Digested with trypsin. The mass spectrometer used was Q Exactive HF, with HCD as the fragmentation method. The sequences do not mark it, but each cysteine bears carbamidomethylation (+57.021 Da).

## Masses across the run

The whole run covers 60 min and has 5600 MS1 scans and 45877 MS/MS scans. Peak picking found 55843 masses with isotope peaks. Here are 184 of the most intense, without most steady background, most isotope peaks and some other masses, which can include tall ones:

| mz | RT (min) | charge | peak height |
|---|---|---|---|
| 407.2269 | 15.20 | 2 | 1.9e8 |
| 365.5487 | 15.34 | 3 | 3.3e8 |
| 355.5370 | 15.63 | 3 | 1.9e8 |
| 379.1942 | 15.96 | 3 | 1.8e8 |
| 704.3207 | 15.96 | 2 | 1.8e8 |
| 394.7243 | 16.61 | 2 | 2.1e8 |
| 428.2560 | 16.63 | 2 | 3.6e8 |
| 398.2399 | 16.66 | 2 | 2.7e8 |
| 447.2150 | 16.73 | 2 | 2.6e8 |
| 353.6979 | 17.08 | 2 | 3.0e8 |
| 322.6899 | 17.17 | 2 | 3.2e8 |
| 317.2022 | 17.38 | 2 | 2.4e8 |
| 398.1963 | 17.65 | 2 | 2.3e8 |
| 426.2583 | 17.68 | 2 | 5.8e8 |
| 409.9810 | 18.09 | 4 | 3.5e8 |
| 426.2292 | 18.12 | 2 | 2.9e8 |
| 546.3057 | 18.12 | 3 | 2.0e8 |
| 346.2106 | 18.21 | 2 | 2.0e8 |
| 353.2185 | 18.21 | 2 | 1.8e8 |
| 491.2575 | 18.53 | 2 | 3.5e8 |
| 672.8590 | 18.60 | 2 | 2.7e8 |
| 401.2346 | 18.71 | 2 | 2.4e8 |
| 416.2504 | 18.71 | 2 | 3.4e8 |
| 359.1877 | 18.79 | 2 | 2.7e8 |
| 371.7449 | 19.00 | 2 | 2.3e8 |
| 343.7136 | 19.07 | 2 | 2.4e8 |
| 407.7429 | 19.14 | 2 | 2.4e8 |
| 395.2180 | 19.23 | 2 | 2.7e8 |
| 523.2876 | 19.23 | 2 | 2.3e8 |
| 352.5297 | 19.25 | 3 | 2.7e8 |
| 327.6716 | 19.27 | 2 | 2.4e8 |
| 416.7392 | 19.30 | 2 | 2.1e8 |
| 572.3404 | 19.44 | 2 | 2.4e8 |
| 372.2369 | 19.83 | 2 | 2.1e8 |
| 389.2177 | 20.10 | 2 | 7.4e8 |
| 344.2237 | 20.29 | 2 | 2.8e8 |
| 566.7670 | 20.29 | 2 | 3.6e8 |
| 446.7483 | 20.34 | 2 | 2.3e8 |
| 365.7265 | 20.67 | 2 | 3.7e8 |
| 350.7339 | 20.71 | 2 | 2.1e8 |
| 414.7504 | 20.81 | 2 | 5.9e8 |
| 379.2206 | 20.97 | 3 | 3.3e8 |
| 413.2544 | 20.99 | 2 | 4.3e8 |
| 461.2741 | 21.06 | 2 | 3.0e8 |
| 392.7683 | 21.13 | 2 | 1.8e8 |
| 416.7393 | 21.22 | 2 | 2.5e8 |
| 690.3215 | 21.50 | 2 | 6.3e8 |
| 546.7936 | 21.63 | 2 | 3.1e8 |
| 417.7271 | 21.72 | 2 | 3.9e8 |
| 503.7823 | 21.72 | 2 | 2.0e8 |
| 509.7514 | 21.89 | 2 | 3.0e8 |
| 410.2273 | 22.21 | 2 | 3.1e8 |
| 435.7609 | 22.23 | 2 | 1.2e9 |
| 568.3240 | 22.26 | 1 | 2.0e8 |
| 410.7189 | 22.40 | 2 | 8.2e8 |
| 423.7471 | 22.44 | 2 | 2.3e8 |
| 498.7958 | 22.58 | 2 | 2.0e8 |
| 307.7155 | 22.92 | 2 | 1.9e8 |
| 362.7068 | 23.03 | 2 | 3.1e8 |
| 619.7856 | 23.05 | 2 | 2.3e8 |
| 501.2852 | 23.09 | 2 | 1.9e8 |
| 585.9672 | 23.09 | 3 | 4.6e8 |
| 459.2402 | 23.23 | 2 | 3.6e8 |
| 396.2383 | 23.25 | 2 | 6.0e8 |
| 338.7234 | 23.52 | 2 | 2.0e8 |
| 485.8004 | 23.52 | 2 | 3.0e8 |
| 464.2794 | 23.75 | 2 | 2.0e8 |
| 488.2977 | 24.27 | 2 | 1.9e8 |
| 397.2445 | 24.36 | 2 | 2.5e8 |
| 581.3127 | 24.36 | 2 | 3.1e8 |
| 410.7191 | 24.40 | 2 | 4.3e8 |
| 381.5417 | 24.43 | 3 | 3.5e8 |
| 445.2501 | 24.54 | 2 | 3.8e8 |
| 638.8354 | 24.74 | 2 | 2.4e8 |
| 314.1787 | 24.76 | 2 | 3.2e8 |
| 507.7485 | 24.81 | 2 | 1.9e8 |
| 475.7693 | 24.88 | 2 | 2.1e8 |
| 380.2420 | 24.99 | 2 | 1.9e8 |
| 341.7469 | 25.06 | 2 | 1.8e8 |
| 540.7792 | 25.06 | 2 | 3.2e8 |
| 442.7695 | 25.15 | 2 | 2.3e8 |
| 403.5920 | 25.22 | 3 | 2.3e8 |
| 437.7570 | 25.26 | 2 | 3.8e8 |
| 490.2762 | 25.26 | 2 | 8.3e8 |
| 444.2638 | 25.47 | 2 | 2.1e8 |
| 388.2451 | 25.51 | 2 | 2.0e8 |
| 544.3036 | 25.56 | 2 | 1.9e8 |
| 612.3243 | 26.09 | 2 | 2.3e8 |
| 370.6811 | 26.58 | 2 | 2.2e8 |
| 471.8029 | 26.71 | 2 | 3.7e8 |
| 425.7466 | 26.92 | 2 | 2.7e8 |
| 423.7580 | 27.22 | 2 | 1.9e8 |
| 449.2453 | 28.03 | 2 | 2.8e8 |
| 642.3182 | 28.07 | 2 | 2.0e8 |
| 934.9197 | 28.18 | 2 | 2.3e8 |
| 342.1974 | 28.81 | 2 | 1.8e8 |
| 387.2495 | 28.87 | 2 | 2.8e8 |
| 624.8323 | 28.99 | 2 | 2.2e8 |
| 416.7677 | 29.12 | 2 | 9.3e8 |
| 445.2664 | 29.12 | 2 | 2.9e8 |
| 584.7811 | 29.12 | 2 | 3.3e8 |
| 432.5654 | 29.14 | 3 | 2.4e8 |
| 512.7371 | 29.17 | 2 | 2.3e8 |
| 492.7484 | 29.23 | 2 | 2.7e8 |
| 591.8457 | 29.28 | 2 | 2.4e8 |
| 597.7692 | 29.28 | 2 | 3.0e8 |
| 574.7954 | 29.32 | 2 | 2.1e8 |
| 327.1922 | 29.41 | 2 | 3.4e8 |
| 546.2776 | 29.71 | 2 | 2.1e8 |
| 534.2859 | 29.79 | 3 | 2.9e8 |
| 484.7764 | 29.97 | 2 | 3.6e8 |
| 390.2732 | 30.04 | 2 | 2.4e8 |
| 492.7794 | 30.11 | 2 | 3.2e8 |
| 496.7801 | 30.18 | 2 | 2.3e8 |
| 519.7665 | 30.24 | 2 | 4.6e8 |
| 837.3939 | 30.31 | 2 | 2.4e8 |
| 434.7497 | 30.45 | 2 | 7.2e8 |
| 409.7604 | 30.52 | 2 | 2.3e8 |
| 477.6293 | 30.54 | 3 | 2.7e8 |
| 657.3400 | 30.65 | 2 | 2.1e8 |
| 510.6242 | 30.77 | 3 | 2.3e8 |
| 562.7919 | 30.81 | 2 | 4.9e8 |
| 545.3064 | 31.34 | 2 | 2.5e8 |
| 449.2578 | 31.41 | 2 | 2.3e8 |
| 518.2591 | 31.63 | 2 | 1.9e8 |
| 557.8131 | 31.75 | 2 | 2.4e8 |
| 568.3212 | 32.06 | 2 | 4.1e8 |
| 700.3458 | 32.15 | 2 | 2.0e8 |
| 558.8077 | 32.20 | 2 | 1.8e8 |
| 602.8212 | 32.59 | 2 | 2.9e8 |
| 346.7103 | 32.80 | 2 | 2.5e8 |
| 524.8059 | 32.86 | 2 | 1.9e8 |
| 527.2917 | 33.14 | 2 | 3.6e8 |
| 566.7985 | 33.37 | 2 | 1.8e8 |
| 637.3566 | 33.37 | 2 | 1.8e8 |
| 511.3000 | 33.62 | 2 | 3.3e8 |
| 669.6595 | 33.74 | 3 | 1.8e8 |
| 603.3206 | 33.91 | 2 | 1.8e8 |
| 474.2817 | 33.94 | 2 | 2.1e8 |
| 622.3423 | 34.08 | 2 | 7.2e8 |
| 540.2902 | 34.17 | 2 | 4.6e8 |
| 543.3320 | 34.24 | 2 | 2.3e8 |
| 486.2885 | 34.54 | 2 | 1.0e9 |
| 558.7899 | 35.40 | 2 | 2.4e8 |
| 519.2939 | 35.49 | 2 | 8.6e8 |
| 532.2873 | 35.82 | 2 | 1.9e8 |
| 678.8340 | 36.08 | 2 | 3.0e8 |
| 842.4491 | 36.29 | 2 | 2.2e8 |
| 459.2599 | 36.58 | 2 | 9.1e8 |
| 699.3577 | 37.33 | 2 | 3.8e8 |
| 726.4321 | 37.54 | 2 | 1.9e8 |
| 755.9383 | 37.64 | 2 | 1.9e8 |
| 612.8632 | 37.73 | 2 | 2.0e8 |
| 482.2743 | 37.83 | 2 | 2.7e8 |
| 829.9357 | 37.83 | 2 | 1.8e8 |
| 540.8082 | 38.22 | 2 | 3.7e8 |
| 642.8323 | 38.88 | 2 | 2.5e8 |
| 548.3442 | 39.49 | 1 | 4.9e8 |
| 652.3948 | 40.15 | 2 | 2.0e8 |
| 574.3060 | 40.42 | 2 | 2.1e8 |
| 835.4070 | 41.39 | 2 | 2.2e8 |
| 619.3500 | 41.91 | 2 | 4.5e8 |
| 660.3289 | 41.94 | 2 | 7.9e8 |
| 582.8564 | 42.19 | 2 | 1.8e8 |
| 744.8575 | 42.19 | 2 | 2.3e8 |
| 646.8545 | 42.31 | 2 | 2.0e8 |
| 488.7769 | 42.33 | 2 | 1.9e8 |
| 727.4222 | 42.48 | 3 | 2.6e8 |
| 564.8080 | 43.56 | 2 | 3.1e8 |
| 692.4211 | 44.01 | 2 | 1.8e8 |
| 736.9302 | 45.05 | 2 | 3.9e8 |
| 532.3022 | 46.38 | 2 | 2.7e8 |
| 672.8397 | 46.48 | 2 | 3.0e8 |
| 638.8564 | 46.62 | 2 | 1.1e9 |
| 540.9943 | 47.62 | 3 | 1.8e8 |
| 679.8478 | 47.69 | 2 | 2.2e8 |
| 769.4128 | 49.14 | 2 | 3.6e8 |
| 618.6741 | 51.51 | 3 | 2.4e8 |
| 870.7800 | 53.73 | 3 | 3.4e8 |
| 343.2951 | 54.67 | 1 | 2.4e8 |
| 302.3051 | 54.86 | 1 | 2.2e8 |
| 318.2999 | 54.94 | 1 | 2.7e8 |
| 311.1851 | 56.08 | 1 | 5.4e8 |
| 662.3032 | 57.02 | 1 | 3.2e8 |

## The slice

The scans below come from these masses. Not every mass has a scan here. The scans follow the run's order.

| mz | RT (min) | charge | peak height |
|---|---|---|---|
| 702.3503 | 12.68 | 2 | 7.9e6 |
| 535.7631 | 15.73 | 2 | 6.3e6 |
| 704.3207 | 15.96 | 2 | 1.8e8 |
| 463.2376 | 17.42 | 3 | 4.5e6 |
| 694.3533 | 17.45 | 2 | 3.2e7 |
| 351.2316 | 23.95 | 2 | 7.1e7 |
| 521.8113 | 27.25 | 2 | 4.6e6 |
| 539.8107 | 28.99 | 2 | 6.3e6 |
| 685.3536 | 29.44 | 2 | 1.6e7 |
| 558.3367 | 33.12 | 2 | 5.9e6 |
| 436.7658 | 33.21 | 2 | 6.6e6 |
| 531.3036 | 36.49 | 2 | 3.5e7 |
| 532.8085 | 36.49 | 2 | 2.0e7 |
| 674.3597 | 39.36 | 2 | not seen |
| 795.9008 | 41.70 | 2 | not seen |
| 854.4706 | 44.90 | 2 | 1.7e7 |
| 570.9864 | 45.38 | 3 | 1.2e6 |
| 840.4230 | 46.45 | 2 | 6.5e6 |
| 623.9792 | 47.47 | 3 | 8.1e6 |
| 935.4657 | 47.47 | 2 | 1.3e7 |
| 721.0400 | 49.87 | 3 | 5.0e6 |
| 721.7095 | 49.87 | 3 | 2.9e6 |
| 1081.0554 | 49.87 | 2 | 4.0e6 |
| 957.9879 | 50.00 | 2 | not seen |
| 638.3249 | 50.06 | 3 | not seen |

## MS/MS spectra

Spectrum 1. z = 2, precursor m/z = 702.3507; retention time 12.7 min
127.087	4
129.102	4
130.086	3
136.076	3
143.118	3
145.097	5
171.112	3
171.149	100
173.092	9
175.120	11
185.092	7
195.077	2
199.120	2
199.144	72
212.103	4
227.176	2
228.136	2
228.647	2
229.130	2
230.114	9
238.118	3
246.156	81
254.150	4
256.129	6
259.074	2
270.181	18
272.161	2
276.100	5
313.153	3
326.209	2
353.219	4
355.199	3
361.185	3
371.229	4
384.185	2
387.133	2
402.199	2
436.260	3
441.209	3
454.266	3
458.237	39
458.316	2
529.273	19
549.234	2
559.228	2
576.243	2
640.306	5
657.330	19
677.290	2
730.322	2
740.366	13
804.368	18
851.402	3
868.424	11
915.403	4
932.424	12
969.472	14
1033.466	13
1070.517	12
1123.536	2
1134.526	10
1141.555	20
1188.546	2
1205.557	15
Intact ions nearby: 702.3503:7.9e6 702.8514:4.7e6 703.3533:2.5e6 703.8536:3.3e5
Plausible peptides:
1. VVATTQM[Oxidation]QAPDAR [almost certain]
Peak identities: y1 +R (175.120), y2 +A (246.156), y3 +D (361.185), y4 +P (458.237), y5 +A (529.273), y6 +Q (657.330), y7 +M[Oxidation] (804.368), y8 +Q (932.424), y9 +T (1033.466), y10 +T (1134.526), y11 +A (1205.557), b2 +VV (199.144), b3 +A (270.181), b4 +T (371.229), y2-NH3 (229.130), y4-NH3 (441.209), y6-NH3 (640.306), y7-CH4SO (740.366), y8-CH4SO (868.424), y8-NH3 (915.403), y9-CH4SO (969.472), y10-CH4SO (1070.517), y11-CH4SO (1141.555), b4-H2O (353.219), b5-H2O (454.266), a2 (171.149), internal VA-CO (143.118), internal AT-CO (145.097), internal VA (171.112), internal AT (173.092), internal TQ-H2O (212.103), internal TQ (230.114), internal VAT-H2O (254.150), internal VAT (272.161), internal QM[Oxidation] (276.100), internal ATTQ (402.199)

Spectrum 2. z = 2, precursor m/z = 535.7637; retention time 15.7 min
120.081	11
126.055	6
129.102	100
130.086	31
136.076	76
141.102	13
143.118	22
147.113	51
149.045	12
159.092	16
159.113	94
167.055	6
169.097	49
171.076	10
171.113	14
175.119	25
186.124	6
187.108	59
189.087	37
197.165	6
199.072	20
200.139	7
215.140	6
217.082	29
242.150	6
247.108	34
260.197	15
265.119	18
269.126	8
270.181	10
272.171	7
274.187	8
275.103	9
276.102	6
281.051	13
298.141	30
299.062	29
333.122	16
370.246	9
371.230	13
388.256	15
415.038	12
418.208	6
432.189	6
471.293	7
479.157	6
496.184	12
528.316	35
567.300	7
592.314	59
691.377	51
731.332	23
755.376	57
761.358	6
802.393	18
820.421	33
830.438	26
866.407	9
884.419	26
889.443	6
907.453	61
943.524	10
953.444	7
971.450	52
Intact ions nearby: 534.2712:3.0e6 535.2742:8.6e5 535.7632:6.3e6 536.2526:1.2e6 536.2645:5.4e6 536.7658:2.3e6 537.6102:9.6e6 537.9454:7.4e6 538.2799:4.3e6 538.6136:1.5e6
Plausible peptides:
1. VSEYGM[Oxidation]QLK [almost certain]
Peak identities: y1 +K (147.113), y2 +L (260.197), y3 +Q (388.256), y5 +GM[Oxidation] (592.314), y6 +Y (755.376), y7 +E (884.419), y8 +S (971.450), b2 +VS (187.108), y1-H2O (129.102), y1-NH3 (130.086), y3-H2O (370.246), y3-NH3 (371.230), y4-CH4SO (471.293), y5-CH4SO (528.316), y6-CH4SO (691.377), y7-CH4SO (820.421), y7-H2O (866.407), y8-CH4SO (907.453), y8-H2O (953.444), b2-H2O (169.097), b3-H2O (298.141), a2 (159.113), internal SE-CO (189.087), internal SE-H2O (199.072), internal SE (217.082), internal QL (242.150), internal M[Oxidation]Q (276.102), internal GM[Oxidation]Q (333.122), internal YGM[Oxidation]Q (496.184), immonium Y (136.076)

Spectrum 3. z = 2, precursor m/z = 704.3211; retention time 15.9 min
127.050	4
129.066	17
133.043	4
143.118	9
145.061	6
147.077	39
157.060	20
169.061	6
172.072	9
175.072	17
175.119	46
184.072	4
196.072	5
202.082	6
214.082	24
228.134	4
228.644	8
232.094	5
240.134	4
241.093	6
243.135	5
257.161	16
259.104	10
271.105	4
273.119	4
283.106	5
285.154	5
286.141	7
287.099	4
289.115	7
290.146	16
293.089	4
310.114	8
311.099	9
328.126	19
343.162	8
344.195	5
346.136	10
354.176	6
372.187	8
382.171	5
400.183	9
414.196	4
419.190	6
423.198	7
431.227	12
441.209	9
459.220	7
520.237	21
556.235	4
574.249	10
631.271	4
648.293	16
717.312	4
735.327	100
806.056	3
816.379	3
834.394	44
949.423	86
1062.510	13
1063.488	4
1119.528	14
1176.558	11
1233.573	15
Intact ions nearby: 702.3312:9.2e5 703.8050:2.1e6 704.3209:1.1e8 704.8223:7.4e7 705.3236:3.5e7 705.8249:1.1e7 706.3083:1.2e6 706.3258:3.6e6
Plausible peptides:
1. SSGGGLDVSQTEDR [almost certain]
Peak identities: y1 +R (175.119), y2 +D (290.146), y3 +E (419.190), y4 +T (520.237), y5 +Q (648.293), y6 +S (735.327), y7 +V (834.394), y8 +D (949.423), y9 +L (1062.510), y10 +G (1119.528), y11 +G (1176.558), y12 +G (1233.573), b2 +SS (175.072), b3 +G (232.094), b4 +G (289.115), b5 +G (346.136), b6 +L (459.220), b7 +D (574.249), y2-NH3 (273.119), y5-NH3 (631.271), y6-H2O (717.312), y7-H2O (816.379), b2-H2O (157.060), b3-H2O (214.082), b4-H2O (271.105), b5-H2O (328.126), b6-H2O (441.209), b7-H2O (556.235), a2 (147.077), a6 (431.227), internal SG-H2O (127.050), internal SG (145.061), internal GGG (172.072), internal SGG-H2O (184.072), internal SGG (202.082), internal GGL (228.134), internal SGGG (259.104), internal GGGL (285.154), internal GLD (286.141), internal GGLD (343.162)

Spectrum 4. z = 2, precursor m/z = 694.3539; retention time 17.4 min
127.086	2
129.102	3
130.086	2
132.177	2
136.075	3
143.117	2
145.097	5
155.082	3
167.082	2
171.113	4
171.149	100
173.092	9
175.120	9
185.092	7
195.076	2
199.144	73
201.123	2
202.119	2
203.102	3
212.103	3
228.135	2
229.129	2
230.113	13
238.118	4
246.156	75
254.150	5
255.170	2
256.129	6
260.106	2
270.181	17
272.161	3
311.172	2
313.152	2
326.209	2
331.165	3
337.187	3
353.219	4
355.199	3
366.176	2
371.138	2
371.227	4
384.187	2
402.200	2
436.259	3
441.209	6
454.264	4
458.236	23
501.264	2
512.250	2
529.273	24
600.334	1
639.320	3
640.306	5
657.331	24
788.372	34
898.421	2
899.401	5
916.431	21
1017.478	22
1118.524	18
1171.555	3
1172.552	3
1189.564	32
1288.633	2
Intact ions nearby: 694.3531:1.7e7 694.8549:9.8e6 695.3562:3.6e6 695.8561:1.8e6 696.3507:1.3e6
Compared with scan 1, the neutral mass is about 15.99 Da lighter. Recurring here: that scan's b2, b3, b4, y1, y2, y4, y5 and y6. Shifted by that mass: that scan's y7 to 788.372, y8 to 916.431, y9 to 1017.478, y10 to 1118.524, y11 to 1189.564.
Plausible peptides:
1. VVATTQMQAPDAR [almost certain]
Peak identities: y1 +R (175.120), y2 +A (246.156), y4 +PD (458.236), y5 +A (529.273), y6 +Q (657.331), y7 +M (788.372), y8 +Q (916.431), y9 +T (1017.478), y10 +T (1118.524), y11 +A (1189.564), y12 +V (1288.633), b2 +VV (199.144), b3 +A (270.181), b4 +T (371.227), b6 +TQ (600.334), y2-NH3 (229.129), y4-NH3 (441.209), y5-NH3 (512.250), y6-H2O (639.320), y6-NH3 (640.306), y8-H2O (898.421), y8-NH3 (899.401), y11-H2O (1171.555), b4-H2O (353.219), b5-H2O (454.264), a2 (171.149), internal VA-CO (143.117), internal AT-CO (145.097), internal AT-H2O (155.082), internal VA (171.113), internal AT (173.092), internal TT-H2O (185.092), internal TQ-CO (202.119), internal TT (203.102), internal TQ-H2O (212.103), internal TQ (230.113), internal VAT-H2O (254.150), internal QM (260.106), internal VAT (272.161), internal ATTQ (402.200), y11-H2O isotope (1172.552)

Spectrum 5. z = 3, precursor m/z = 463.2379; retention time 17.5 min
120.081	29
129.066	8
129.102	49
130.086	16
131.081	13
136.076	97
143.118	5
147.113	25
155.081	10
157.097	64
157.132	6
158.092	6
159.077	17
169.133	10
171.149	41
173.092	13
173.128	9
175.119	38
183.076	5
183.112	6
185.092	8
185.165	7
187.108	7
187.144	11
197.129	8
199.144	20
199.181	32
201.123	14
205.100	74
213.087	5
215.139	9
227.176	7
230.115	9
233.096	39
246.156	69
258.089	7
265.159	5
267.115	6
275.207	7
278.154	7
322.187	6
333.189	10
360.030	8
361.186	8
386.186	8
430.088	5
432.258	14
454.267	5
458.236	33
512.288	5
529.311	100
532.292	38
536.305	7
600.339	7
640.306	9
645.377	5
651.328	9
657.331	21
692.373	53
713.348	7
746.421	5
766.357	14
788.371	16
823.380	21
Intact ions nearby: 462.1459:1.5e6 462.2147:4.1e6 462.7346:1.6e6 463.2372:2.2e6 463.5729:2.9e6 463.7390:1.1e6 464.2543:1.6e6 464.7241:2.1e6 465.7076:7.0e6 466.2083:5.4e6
The same neutral mass as scan 4, in a different charge state and at about the same time. Recurring here: that scan's b2, b6, y1, y2, y4, y6 and y7.
Plausible peptides:
1. VVATTQMQAPDAR [almost certain]
Peak identities: y1 +R (175.119), y2 +A (246.156), y3 +D (361.186), y4 +P (458.236), y6 +QA (657.331), y7 +M (788.371), b2 +VV (199.144), b6 (600.339), y1-NH3 (158.092), y6-NH3 (640.306), b5-H2O (454.267), a2 (171.149)
Probable second peptide in the scan: TMYPVASR, 2+, precursor 462.73. Ions: b2 (233.096), y3 (333.189), y4 (432.258), y5 (529.311), y6 (692.373)

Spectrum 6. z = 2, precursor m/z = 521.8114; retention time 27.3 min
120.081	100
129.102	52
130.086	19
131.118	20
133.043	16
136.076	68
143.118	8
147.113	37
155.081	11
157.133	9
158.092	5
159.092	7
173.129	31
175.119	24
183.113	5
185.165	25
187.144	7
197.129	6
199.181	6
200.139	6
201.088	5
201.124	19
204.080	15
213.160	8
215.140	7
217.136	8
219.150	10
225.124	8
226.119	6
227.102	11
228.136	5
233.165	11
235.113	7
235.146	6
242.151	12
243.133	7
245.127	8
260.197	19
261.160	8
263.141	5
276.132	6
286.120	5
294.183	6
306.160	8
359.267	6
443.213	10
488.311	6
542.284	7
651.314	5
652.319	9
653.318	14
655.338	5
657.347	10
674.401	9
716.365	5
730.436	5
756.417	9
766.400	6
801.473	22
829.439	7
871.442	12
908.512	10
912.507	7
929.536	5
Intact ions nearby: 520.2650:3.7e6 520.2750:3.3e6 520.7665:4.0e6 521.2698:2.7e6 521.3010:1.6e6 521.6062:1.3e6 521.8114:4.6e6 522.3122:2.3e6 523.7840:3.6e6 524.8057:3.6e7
Plausible peptides:
1. IQAEIEVLK [almost certain]
Peak identities: y1 +K (147.113), y2 +L (260.197), y3 +V (359.267), y4 +E (488.311), y6 +EI (730.436), y7 +A (801.473), y8 +Q (929.536), b2 +IQ (242.151), y1-H2O (129.102), y1-NH3 (130.086), y8-NH3 (912.507), b2-NH3 (225.124), b7-NH3 (766.400)

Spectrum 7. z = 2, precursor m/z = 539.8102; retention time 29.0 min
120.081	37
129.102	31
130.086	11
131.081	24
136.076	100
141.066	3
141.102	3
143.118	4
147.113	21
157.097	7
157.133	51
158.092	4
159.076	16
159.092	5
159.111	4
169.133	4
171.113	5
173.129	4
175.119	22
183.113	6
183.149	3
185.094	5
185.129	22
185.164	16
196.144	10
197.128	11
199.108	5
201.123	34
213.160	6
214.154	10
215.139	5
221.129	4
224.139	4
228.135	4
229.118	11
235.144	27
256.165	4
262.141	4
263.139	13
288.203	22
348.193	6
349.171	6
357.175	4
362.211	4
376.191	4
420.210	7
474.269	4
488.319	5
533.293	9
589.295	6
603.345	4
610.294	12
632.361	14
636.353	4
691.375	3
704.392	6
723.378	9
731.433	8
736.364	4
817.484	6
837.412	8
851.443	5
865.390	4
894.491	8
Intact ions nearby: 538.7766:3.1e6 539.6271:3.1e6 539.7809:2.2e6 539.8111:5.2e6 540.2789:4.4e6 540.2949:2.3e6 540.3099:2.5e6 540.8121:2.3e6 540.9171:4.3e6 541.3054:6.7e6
Plausible peptides:
1. ALYVVLASDK [almost certain]
Peak identities: y1 +K (147.113), y2 +D (262.141), y3 +S (349.171), y4 +A (420.210), y5 +L (533.293), y6 +V (632.361), y7 +V (731.433), y8 +Y (894.491), b2 +AL (185.129), b3 +Y (348.193), b8 (817.484), y1-H2O (129.102), y1-NH3 (130.086), a2 (157.133), internal YVV (362.211), immonium Y (136.076)

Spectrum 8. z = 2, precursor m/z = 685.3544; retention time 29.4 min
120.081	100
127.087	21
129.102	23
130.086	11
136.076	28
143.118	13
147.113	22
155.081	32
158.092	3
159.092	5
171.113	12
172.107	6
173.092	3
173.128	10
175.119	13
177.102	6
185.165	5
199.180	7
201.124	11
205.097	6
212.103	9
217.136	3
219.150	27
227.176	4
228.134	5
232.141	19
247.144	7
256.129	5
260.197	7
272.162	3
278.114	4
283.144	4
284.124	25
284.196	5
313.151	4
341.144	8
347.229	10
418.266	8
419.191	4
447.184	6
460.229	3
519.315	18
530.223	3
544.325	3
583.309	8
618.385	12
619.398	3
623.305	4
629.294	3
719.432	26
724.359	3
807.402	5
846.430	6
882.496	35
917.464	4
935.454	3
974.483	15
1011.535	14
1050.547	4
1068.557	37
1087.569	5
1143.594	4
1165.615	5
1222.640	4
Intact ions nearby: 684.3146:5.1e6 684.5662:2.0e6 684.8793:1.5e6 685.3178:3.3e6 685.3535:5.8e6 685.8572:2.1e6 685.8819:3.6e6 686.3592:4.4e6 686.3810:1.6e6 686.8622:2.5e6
Plausible peptides:
1. FGPGEYTVTASLK [almost certain]
Peak identities: y1 +K (147.113), y2 +L (260.197), y3 +S (347.229), y4 +A (418.266), y5 +T (519.315), y6 +V (618.385), y7 +T (719.432), y8 +Y (882.496), y9 +E (1011.535), y10 +G (1068.557), y11 +P (1165.615), y11 2+ (583.309), y12 +G (1222.640), b2 +FG (205.097), y1-H2O (129.102), y1-NH3 (130.086), y10-H2O (1050.547), a2 (177.102), internal GP-CO (127.087), internal GP (155.081), internal TA (173.092), internal TV-CO (173.128), internal TV (201.124), internal GPG (212.103), internal VTA (272.162), internal PGE (284.124), internal GPGE (341.144), immonium F (120.081), immonium Y (136.076)

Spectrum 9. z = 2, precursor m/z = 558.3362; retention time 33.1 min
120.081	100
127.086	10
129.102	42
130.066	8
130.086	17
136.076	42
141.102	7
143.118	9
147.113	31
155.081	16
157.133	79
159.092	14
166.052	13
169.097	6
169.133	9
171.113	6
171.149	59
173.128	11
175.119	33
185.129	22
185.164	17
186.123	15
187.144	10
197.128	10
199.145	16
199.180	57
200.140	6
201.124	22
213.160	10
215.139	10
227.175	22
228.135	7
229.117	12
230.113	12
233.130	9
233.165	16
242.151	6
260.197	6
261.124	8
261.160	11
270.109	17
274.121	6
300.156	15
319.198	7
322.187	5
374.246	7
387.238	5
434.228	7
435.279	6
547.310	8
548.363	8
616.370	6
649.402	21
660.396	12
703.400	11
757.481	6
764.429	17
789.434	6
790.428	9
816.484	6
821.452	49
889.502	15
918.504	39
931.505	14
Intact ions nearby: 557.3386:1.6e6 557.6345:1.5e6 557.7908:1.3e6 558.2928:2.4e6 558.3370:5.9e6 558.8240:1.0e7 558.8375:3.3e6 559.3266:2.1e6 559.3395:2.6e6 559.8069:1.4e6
Plausible peptides:
1. LLTQLLDTAK [almost certain]
Peak identities: y1 +K (147.113), y3 +TA (319.198), y4 +D (434.228), y5 +L (547.310), y6 +L (660.396), y8 +TQ (889.502), b2 +LL (227.175), y1-H2O (129.102), y1-NH3 (130.086), y2-H2O (200.140), y2-NH3 (201.124), y6-NH3 2+ (322.187), a2 (199.180)
Probable second peptide in the scan: VVPGDTLLFR, 2+, precursor 558.82. Ions: y1 (175.119), b2 (199.145), y5 (649.402), y6 (764.429), y7 (821.452), y8 (918.504)

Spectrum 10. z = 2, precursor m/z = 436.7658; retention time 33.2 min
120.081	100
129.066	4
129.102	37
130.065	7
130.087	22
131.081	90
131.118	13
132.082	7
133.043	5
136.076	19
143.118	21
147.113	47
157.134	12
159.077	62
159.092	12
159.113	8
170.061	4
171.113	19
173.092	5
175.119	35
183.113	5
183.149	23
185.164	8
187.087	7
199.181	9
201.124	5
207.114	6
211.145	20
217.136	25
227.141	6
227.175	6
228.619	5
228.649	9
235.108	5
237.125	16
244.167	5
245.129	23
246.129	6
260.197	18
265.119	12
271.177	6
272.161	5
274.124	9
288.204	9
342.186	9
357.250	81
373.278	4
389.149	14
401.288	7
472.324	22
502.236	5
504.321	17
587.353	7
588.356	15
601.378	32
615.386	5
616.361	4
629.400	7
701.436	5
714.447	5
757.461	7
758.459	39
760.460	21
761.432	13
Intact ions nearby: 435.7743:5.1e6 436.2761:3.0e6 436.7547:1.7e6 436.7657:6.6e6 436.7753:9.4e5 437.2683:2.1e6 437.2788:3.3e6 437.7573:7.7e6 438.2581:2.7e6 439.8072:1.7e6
Plausible peptides:
1. SALPFPLK [almost certain]
Peak identities: y1 +K (147.113), y2 +L (260.197), y3 +P (357.250), y4 +F (504.321), y5 +P (601.378), b2 +SA (159.077), b3 +L (272.161), y1-H2O (129.102), y1-NH3 (130.087), a2 (131.081), a3 (244.167), internal LP-CO (183.149), internal LP (211.145), internal PF-CO (217.136), internal PF (245.129), immonium F (120.081)

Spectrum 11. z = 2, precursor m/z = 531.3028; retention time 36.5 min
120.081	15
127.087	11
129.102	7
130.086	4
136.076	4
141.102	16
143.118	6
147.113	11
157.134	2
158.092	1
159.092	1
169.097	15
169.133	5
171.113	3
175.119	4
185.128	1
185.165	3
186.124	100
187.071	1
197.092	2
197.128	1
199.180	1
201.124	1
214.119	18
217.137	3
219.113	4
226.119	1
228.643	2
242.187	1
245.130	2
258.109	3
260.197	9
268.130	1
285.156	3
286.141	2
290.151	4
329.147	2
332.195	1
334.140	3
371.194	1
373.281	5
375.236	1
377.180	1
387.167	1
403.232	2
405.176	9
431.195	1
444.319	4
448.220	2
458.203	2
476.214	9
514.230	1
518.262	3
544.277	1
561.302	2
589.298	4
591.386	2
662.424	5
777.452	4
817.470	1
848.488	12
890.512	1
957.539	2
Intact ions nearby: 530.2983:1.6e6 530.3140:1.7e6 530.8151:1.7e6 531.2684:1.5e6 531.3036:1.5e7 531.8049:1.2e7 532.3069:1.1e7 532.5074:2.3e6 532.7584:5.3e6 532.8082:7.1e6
Plausible peptides:
1. NVADAFAILK [almost certain]
Peak identities: y1 +K (147.113), y2 +L (260.197), y3 +I (373.281), y4 +A (444.319), y5 +F (591.386), y6 +A (662.424), y7 +D (777.452), y8 +A (848.488), b2 +NV (214.119), b3 +A (285.156), y1-H2O (129.102), y1-NH3 (130.086), y2-H2O (242.187), b2-NH3 (197.092), b3-NH3 (268.130), a2 (186.124), internal VA-CO (143.118), internal AI-CO (157.134), internal VA (171.113), internal AI (185.128), internal AD (187.071), internal AF (219.113), internal ADA (258.109), internal VAD (286.141), internal AFA (290.151), internal FAI (332.195), internal DAF (334.140), internal AFAI (403.232), internal ADAF (405.176), immonium F (120.081)

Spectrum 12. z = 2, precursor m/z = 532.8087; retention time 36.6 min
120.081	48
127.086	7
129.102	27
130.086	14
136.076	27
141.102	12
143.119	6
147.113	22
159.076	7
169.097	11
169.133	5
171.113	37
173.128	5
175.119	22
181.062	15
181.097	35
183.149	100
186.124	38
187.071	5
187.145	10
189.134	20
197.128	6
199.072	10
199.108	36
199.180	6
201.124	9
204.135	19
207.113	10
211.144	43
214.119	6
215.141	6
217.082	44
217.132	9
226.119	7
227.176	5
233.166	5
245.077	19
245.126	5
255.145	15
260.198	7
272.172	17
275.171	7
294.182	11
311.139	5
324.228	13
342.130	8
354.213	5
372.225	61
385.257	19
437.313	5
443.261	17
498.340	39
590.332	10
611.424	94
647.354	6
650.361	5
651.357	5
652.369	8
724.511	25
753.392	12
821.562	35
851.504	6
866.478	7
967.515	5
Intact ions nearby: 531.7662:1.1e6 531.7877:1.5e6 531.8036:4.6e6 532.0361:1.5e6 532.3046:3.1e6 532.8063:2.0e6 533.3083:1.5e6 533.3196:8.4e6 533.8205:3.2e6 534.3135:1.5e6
Plausible peptides:
1. VVIMQAYIK [less likely]
2. NVADAFAILK selected as M+3 [less likely]
Peak identities for the leading candidate: y1 +K (147.113), y2 +I (260.198), y6 (753.392), y7 +I (866.478), b4 (443.261), y1-H2O (129.102), y1-NH3 (130.086), immonium Y (136.076)

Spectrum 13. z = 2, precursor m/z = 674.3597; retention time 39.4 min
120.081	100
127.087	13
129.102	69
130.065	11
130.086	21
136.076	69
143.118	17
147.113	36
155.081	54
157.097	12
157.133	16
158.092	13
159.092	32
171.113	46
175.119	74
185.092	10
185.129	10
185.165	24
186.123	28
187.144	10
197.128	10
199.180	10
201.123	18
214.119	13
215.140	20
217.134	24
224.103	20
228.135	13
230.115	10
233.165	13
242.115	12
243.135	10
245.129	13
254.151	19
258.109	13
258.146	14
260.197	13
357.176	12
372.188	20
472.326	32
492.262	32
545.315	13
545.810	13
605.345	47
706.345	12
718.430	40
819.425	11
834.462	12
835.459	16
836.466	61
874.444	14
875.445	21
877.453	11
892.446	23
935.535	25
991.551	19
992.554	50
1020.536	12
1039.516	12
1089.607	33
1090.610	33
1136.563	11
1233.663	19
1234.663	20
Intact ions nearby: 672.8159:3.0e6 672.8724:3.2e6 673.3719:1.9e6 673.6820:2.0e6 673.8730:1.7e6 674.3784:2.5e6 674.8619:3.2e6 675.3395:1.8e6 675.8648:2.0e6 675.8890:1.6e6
Plausible peptides:
1. QEVQEIVDFLK [highly likely]
Peak identities: y1 +K (147.113), y2 +L (260.197), y8 (991.551), y9 +V (1090.610), y9 2+ (545.810), b2 +QE (258.109), b3 +V (357.176), y1-H2O (129.102), y1-NH3 (130.086), a2 (230.115), immonium F (120.081)

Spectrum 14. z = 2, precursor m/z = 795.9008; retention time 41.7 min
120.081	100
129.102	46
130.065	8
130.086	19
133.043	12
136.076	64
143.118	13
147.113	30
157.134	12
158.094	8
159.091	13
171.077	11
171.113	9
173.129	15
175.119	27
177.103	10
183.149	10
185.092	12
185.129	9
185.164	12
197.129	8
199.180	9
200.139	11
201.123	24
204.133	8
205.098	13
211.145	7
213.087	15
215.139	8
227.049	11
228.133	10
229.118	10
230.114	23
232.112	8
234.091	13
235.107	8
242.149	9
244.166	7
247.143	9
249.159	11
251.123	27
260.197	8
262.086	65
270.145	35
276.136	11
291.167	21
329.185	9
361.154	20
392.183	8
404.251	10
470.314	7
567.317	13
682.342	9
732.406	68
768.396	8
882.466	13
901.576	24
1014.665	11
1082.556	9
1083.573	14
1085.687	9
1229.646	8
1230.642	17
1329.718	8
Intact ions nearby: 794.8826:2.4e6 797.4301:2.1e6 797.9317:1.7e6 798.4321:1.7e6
Plausible peptides:
1. TCVFSLSIDYLSGK selected as M+1 [almost certain]
Peak identities: y1 +K (147.113), y2 +G (204.133), y3 +S (291.167), y4 +L (404.251), y5 +Y (567.317), y6 +D (682.342), y8 +SI (882.466), y11 +FSL (1229.646), b2 +TC (262.086), b3 +V (361.154), y1-H2O (129.102), y1-NH3 (130.086), a2 (234.091), internal IDY (392.183), immonium F (120.081), immonium C(cam) (133.043), immonium Y (136.076), y11 isotope (1230.642)

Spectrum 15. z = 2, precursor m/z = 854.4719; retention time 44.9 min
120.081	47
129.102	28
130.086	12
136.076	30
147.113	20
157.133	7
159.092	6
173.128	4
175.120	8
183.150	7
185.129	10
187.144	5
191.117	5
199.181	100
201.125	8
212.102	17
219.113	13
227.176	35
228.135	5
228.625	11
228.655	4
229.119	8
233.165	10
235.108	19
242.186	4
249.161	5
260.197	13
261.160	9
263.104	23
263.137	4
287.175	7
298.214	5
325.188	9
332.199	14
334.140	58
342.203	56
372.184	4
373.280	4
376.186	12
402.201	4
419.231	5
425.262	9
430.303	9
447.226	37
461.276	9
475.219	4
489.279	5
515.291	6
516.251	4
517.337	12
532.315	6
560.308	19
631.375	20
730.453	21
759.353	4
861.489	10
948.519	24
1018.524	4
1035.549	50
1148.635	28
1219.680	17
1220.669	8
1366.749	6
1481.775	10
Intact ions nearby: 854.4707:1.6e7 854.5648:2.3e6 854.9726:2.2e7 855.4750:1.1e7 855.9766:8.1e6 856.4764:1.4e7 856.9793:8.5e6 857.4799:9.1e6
Plausible peptides:
1. LIDFALSSMVNSGIIK [almost certain]
Peak identities: y1 +K (147.113), y2 +I (260.197), y3 +I (373.280), y4 +G (430.303), y5 +S (517.337), y6 +N (631.375), y7 +V (730.453), y8 +M (861.489), y9 +S (948.519), y10 +S (1035.549), y11 +L (1148.635), y12 +A (1219.680), y13 +F (1366.749), y14 +D (1481.775), b2 +LI (227.176), b3 +D (342.203), b4 +F (489.279), b5 +A (560.308), y1-H2O (129.102), y1-NH3 (130.086), y2-H2O (242.186), y10-NH3 (1018.524), a2 (199.181), a4 (461.276), a5 (532.315), internal AL-CO (157.133), internal LS-CO (173.128), internal AL (185.129), internal FA-CO (191.117), internal LS (201.125), internal FA (219.113), internal ID (229.119), internal DF-CO (235.108), internal DF (263.104), internal FAL (332.199), internal DFA (334.140), internal IDF (376.186), internal FALS (419.231), internal IDFA (447.226), immonium F (120.081)

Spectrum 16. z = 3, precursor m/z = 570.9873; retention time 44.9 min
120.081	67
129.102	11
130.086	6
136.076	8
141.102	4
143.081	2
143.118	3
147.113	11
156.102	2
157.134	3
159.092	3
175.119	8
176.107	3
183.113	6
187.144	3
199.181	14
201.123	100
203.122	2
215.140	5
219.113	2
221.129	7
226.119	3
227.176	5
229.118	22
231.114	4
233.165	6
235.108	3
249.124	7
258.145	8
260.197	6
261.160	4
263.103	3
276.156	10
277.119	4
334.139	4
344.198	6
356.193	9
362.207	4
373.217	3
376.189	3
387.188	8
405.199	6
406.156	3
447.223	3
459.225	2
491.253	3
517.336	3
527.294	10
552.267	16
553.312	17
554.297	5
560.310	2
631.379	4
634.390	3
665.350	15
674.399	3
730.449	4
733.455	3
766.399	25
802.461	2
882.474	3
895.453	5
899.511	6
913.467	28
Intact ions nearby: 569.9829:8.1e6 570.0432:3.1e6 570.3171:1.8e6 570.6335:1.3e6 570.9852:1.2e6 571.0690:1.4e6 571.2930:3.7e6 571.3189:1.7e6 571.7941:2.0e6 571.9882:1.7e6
Plausible peptides:
1. LIDFALSSMVNSGIIK selected as M+3 [highly likely]
Peak identities: y1 +K (147.113), y2 +I (260.197), y3 2+ +I (187.144), y5 +SG (517.336), y6 +N (631.379), y7 +V (730.449), b2 +LI (227.176), b5 +DFA (560.310), y1-H2O (129.102), y1-NH3 (130.086), a2 (199.181), internal SGI (258.145), internal DFA (334.139), internal IDF (376.189), internal IDFA (447.223), immonium F (120.081)

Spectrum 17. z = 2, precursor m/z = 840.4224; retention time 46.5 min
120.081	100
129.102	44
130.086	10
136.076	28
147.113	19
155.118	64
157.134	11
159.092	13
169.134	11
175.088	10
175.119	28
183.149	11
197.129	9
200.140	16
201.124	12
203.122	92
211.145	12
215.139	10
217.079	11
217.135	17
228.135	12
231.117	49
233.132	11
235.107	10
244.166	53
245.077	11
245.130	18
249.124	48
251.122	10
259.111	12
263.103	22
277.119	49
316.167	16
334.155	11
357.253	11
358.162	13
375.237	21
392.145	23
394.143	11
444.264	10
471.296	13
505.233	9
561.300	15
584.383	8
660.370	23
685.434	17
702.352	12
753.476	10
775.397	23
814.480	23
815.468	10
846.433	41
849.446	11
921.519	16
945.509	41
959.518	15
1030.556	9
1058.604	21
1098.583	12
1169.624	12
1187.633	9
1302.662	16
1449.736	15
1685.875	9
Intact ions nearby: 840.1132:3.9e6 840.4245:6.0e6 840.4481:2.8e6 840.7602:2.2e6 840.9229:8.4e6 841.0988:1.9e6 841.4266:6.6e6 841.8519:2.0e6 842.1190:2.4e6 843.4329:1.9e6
Plausible peptides:
1. VMFDELMETLNLPK [almost certain]
Peak identities: y1 +K (147.113), y2 +P (244.166), y3 +L (357.253), y4 +N (471.296), y5 +L (584.383), y6 +T (685.434), y7 +E (814.480), y8 +M (945.509), y9 +L (1058.604), y10 +E (1187.633), y11 +D (1302.662), y12 +F (1449.736), b2 +VM (231.117), y1-H2O (129.102), y1-NH3 (130.086), y10-H2O (1169.624), a2 (203.122), internal DEL (358.162), internal FDE (392.145), internal MFD (394.143), internal FDEL (505.233), immonium F (120.081)

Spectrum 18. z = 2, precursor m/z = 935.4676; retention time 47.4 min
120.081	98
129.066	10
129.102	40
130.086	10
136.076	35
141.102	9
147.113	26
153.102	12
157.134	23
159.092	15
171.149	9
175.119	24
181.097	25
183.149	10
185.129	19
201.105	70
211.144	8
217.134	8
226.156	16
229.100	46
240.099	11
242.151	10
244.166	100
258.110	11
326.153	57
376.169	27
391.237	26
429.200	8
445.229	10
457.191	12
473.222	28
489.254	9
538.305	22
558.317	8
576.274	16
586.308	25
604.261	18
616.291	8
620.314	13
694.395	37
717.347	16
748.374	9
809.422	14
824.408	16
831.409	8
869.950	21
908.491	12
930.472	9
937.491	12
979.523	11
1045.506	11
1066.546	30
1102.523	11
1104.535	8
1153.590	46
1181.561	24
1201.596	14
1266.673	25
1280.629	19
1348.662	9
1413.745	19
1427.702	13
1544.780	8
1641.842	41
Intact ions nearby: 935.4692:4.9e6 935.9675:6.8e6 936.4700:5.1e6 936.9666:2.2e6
Plausible peptides:
1. ALEQFVDELSNWYVR selected as M+1 [about even]
2. ALQEFVDELSNWYVR selected as M+1 [less likely]
Peak identities for the leading candidate: y1 +R (175.119), y6 (824.408), y7 +L (937.491), y9 +DE (1181.561), y10 +V (1280.629), y11 +F (1427.702), b2 +AL (185.129), a2 (157.134), immonium F (120.081), immonium Y (136.076), immonium W (159.092)

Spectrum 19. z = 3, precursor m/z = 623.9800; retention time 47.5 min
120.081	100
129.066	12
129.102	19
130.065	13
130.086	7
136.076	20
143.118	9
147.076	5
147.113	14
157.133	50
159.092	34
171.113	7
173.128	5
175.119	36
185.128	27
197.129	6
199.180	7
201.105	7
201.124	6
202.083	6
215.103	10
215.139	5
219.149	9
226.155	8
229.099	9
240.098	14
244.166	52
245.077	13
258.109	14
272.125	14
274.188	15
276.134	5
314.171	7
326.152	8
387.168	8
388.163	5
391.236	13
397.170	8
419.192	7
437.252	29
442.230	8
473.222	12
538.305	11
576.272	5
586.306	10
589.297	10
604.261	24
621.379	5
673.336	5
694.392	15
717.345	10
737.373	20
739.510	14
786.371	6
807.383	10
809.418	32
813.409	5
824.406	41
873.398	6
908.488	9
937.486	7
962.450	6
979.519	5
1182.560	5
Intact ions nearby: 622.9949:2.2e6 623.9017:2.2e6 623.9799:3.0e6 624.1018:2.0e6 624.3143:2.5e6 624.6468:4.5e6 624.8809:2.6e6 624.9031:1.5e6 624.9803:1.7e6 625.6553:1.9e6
Plausible peptides:
1. ALEQFVDELSNWYVR selected as M+1 [highly likely]
2. ALQEFVDELSNWYVR selected as M+1 [less likely]
Peak identities for the leading candidate: y1 +R (175.119), y2 +V (274.188), y3 +Y (437.252), y5 +NW (737.373), y6 +S (824.406), y7 +L (937.486), b2 +AL (185.128), b3 +E (314.171), b4 +Q (442.230), b5 +F (589.297), y6-NH3 (807.383), b7-NH3 (786.371), a2 (157.133), internal LS-CO (173.128), internal LS (201.124), internal SN (202.083), internal VD (215.103), internal EQ-H2O (240.098), internal DE (245.077), internal EQ (258.109), internal QF (276.134), internal SNW (388.163), immonium F (120.081), immonium Y (136.076), immonium W (159.092)

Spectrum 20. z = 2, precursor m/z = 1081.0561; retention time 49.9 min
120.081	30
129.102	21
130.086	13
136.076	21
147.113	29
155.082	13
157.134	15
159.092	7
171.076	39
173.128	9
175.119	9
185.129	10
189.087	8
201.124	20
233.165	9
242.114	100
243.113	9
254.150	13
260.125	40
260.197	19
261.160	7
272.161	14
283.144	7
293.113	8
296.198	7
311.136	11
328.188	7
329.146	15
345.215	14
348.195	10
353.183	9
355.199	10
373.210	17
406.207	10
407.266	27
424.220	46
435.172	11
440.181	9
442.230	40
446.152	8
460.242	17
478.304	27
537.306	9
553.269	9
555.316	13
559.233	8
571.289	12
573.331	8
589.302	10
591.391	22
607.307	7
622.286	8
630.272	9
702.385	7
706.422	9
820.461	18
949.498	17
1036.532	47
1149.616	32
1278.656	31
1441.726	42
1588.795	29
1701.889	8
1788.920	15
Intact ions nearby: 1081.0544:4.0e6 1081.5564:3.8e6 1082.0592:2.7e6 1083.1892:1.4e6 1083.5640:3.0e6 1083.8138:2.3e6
Plausible peptides:
1. STAISLFYELSENDLAFIK [almost certain]
Peak identities: y1 +K (147.113), y2 +I (260.197), y3 +F (407.266), y4 +A (478.304), y5 +L (591.391), y6 +D (706.422), y7 +N (820.461), y8 +E (949.498), y9 +S (1036.532), y10 +L (1149.616), y11 +E (1278.656), y12 +Y (1441.726), y13 +F (1588.795), y14 +L (1701.889), y15 +S (1788.920), b2 +ST (189.087), b3 +A (260.125), b4 +I (373.210), b5 +S (460.242), b6 +L (573.331), y1-H2O (129.102), y1-NH3 (130.086), b2-H2O (171.076), b3-H2O (242.114), b4-H2O (355.199), b5-H2O (442.230), b6-H2O (555.316), b7-H2O (702.385), a4 (345.215), internal AI-CO (157.134), internal IS-CO (173.128), internal AI (185.129), internal IS (201.124), internal LF-CO (233.165), internal AIS-H2O (254.150), internal LF (261.160), internal AIS (272.161), internal YE (293.113), internal SLF (348.195), internal FYE (440.181), internal SEND (446.152), internal LFYE (553.269), immonium F (120.081), immonium Y (136.076)

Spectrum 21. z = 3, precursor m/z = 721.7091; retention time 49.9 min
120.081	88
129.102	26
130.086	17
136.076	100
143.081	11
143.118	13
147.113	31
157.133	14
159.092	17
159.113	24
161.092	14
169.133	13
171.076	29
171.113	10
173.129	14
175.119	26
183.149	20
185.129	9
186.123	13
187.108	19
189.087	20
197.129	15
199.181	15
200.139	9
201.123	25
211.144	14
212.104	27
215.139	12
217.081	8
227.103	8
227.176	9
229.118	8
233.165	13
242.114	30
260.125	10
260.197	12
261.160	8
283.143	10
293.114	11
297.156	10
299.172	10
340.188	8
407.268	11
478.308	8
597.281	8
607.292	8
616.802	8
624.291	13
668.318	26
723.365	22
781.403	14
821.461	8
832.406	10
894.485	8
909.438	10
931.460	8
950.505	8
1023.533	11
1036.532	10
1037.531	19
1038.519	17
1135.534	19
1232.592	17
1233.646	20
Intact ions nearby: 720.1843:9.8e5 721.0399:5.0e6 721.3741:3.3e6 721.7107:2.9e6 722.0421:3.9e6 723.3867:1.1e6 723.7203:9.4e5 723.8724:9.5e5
Plausible peptides:
1. STAISLFYELSENDLAFIK selected as M+2 [highly likely]
Peak identities: y1 +K (147.113), y2 +I (260.197), y3 +F (407.268), y4 +A (478.308), y9 (1036.532), y18 2+ (1037.531), b2 +ST (189.087), b3 +A (260.125), y1-H2O (129.102), y1-NH3 (130.086), b2-H2O (171.076), b3-H2O (242.114), a2 (161.092), immonium F (120.081), immonium Y (136.076)

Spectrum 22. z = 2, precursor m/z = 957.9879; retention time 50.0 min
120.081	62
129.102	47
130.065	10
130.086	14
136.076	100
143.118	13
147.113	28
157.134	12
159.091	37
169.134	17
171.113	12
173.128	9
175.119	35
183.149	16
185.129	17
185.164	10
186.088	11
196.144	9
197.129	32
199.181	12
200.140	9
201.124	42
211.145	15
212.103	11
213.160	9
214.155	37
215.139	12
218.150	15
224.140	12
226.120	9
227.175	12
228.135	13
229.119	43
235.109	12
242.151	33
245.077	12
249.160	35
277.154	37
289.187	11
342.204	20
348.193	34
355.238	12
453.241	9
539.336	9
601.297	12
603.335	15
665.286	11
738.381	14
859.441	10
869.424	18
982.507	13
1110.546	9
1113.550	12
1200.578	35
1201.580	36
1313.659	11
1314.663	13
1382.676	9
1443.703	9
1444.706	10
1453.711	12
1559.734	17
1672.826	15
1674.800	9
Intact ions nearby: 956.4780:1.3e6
Plausible peptides:
1. QLLDEISMLMAYEVTR selected as M+3 [almost certain]
Peak identities: y1 +R (175.119), y6 (738.381), y7 +M (869.424), y8 +L (982.507), y9 +M (1113.550), y10 +S (1200.578), y11 +I (1313.659), b2 +QL (242.151), b3 +L (355.238), b2-H2O (224.140), b4-NH3 (453.241), a2 (214.155), internal LLD (342.204), immonium Y (136.076), y10 isotope (1201.580), y11 isotope (1314.663)

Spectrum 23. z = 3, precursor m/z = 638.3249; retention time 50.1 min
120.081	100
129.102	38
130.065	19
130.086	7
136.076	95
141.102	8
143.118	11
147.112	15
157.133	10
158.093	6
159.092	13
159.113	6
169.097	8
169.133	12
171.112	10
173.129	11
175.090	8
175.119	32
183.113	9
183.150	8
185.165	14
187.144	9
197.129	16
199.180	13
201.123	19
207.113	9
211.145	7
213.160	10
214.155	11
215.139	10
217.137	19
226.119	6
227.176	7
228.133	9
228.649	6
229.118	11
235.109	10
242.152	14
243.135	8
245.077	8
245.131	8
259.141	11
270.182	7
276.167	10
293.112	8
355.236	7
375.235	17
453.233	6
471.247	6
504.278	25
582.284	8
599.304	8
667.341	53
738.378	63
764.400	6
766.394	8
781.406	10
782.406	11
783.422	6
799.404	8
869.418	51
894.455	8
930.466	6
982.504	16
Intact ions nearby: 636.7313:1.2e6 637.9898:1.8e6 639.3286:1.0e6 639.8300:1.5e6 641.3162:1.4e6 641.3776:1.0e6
Plausible peptides:
1. QLLDEISMLMAYEVTR selected as M+1 [almost certain]
Peak identities: y1 +R (175.119), y2 +T (276.167), y3 +V (375.235), y4 +E (504.278), y5 +Y (667.341), y6 +A (738.378), y7 +M (869.418), y8 +L (982.504), b2 +QL (242.152), b3 +L (355.236), b5 +DE (599.304), b8 +ISM (930.466), y1-NH3 (158.093), y2-NH3 (259.141), b4-NH3 (453.233), b7-H2O (781.406), a2 (214.155), internal IS-CO (173.129), internal IS-H2O (183.113), internal LL-CO (199.180), internal IS (201.123), internal AY-CO (207.113), internal EI-CO (215.139), internal ML-CO (217.137), internal LL (227.176), internal LD (229.118), internal AY (235.109), internal EI (243.135), internal DE (245.077), internal ML (245.131), internal YE (293.112), internal LLDE (471.247), immonium Y (136.076), b7-H2O isotope (782.406)

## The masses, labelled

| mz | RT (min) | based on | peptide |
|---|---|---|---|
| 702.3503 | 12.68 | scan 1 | VVATTQM[Oxidation]QAPDAR |
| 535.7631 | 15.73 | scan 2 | VSEYGM[Oxidation]QLK |
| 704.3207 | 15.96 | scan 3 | SSGGGLDVSQTEDR |
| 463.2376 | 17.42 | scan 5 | VVATTQMQAPDAR |
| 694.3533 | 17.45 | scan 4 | VVATTQMQAPDAR |
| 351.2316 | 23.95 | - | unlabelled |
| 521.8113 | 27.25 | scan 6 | IQAEIEVLK |
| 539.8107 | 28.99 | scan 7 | ALYVVLASDK |
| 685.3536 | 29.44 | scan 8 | FGPGEYTVTASLK |
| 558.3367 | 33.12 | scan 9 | LLTQLLDTAK |
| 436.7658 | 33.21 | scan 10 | SALPFPLK |
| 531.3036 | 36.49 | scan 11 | NVADAFAILK |
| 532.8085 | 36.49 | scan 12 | VVIMQAYIK (only a guess) |
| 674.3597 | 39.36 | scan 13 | QEVQEIVDFLK |
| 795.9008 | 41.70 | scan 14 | TCVFSLSIDYLSGK selected as M+1 |
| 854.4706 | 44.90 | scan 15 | LIDFALSSMVNSGIIK |
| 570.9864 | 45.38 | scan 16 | LIDFALSSMVNSGIIK selected as M+3 |
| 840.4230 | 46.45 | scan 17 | VMFDELMETLNLPK |
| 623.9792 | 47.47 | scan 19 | ALEQFVDELSNWYVR selected as M+1 |
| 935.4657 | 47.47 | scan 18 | ALEQFVDELSNWYVR selected as M+1 (uncertain) |
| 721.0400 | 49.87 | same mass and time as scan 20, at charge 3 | STAISLFYELSENDLAFIK |
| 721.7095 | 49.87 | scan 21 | STAISLFYELSENDLAFIK selected as M+2 |
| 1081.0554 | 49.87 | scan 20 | STAISLFYELSENDLAFIK |
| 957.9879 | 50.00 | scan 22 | QLLDEISMLMAYEVTR selected as M+3 |
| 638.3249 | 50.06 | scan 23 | QLLDEISMLMAYEVTR selected as M+1 |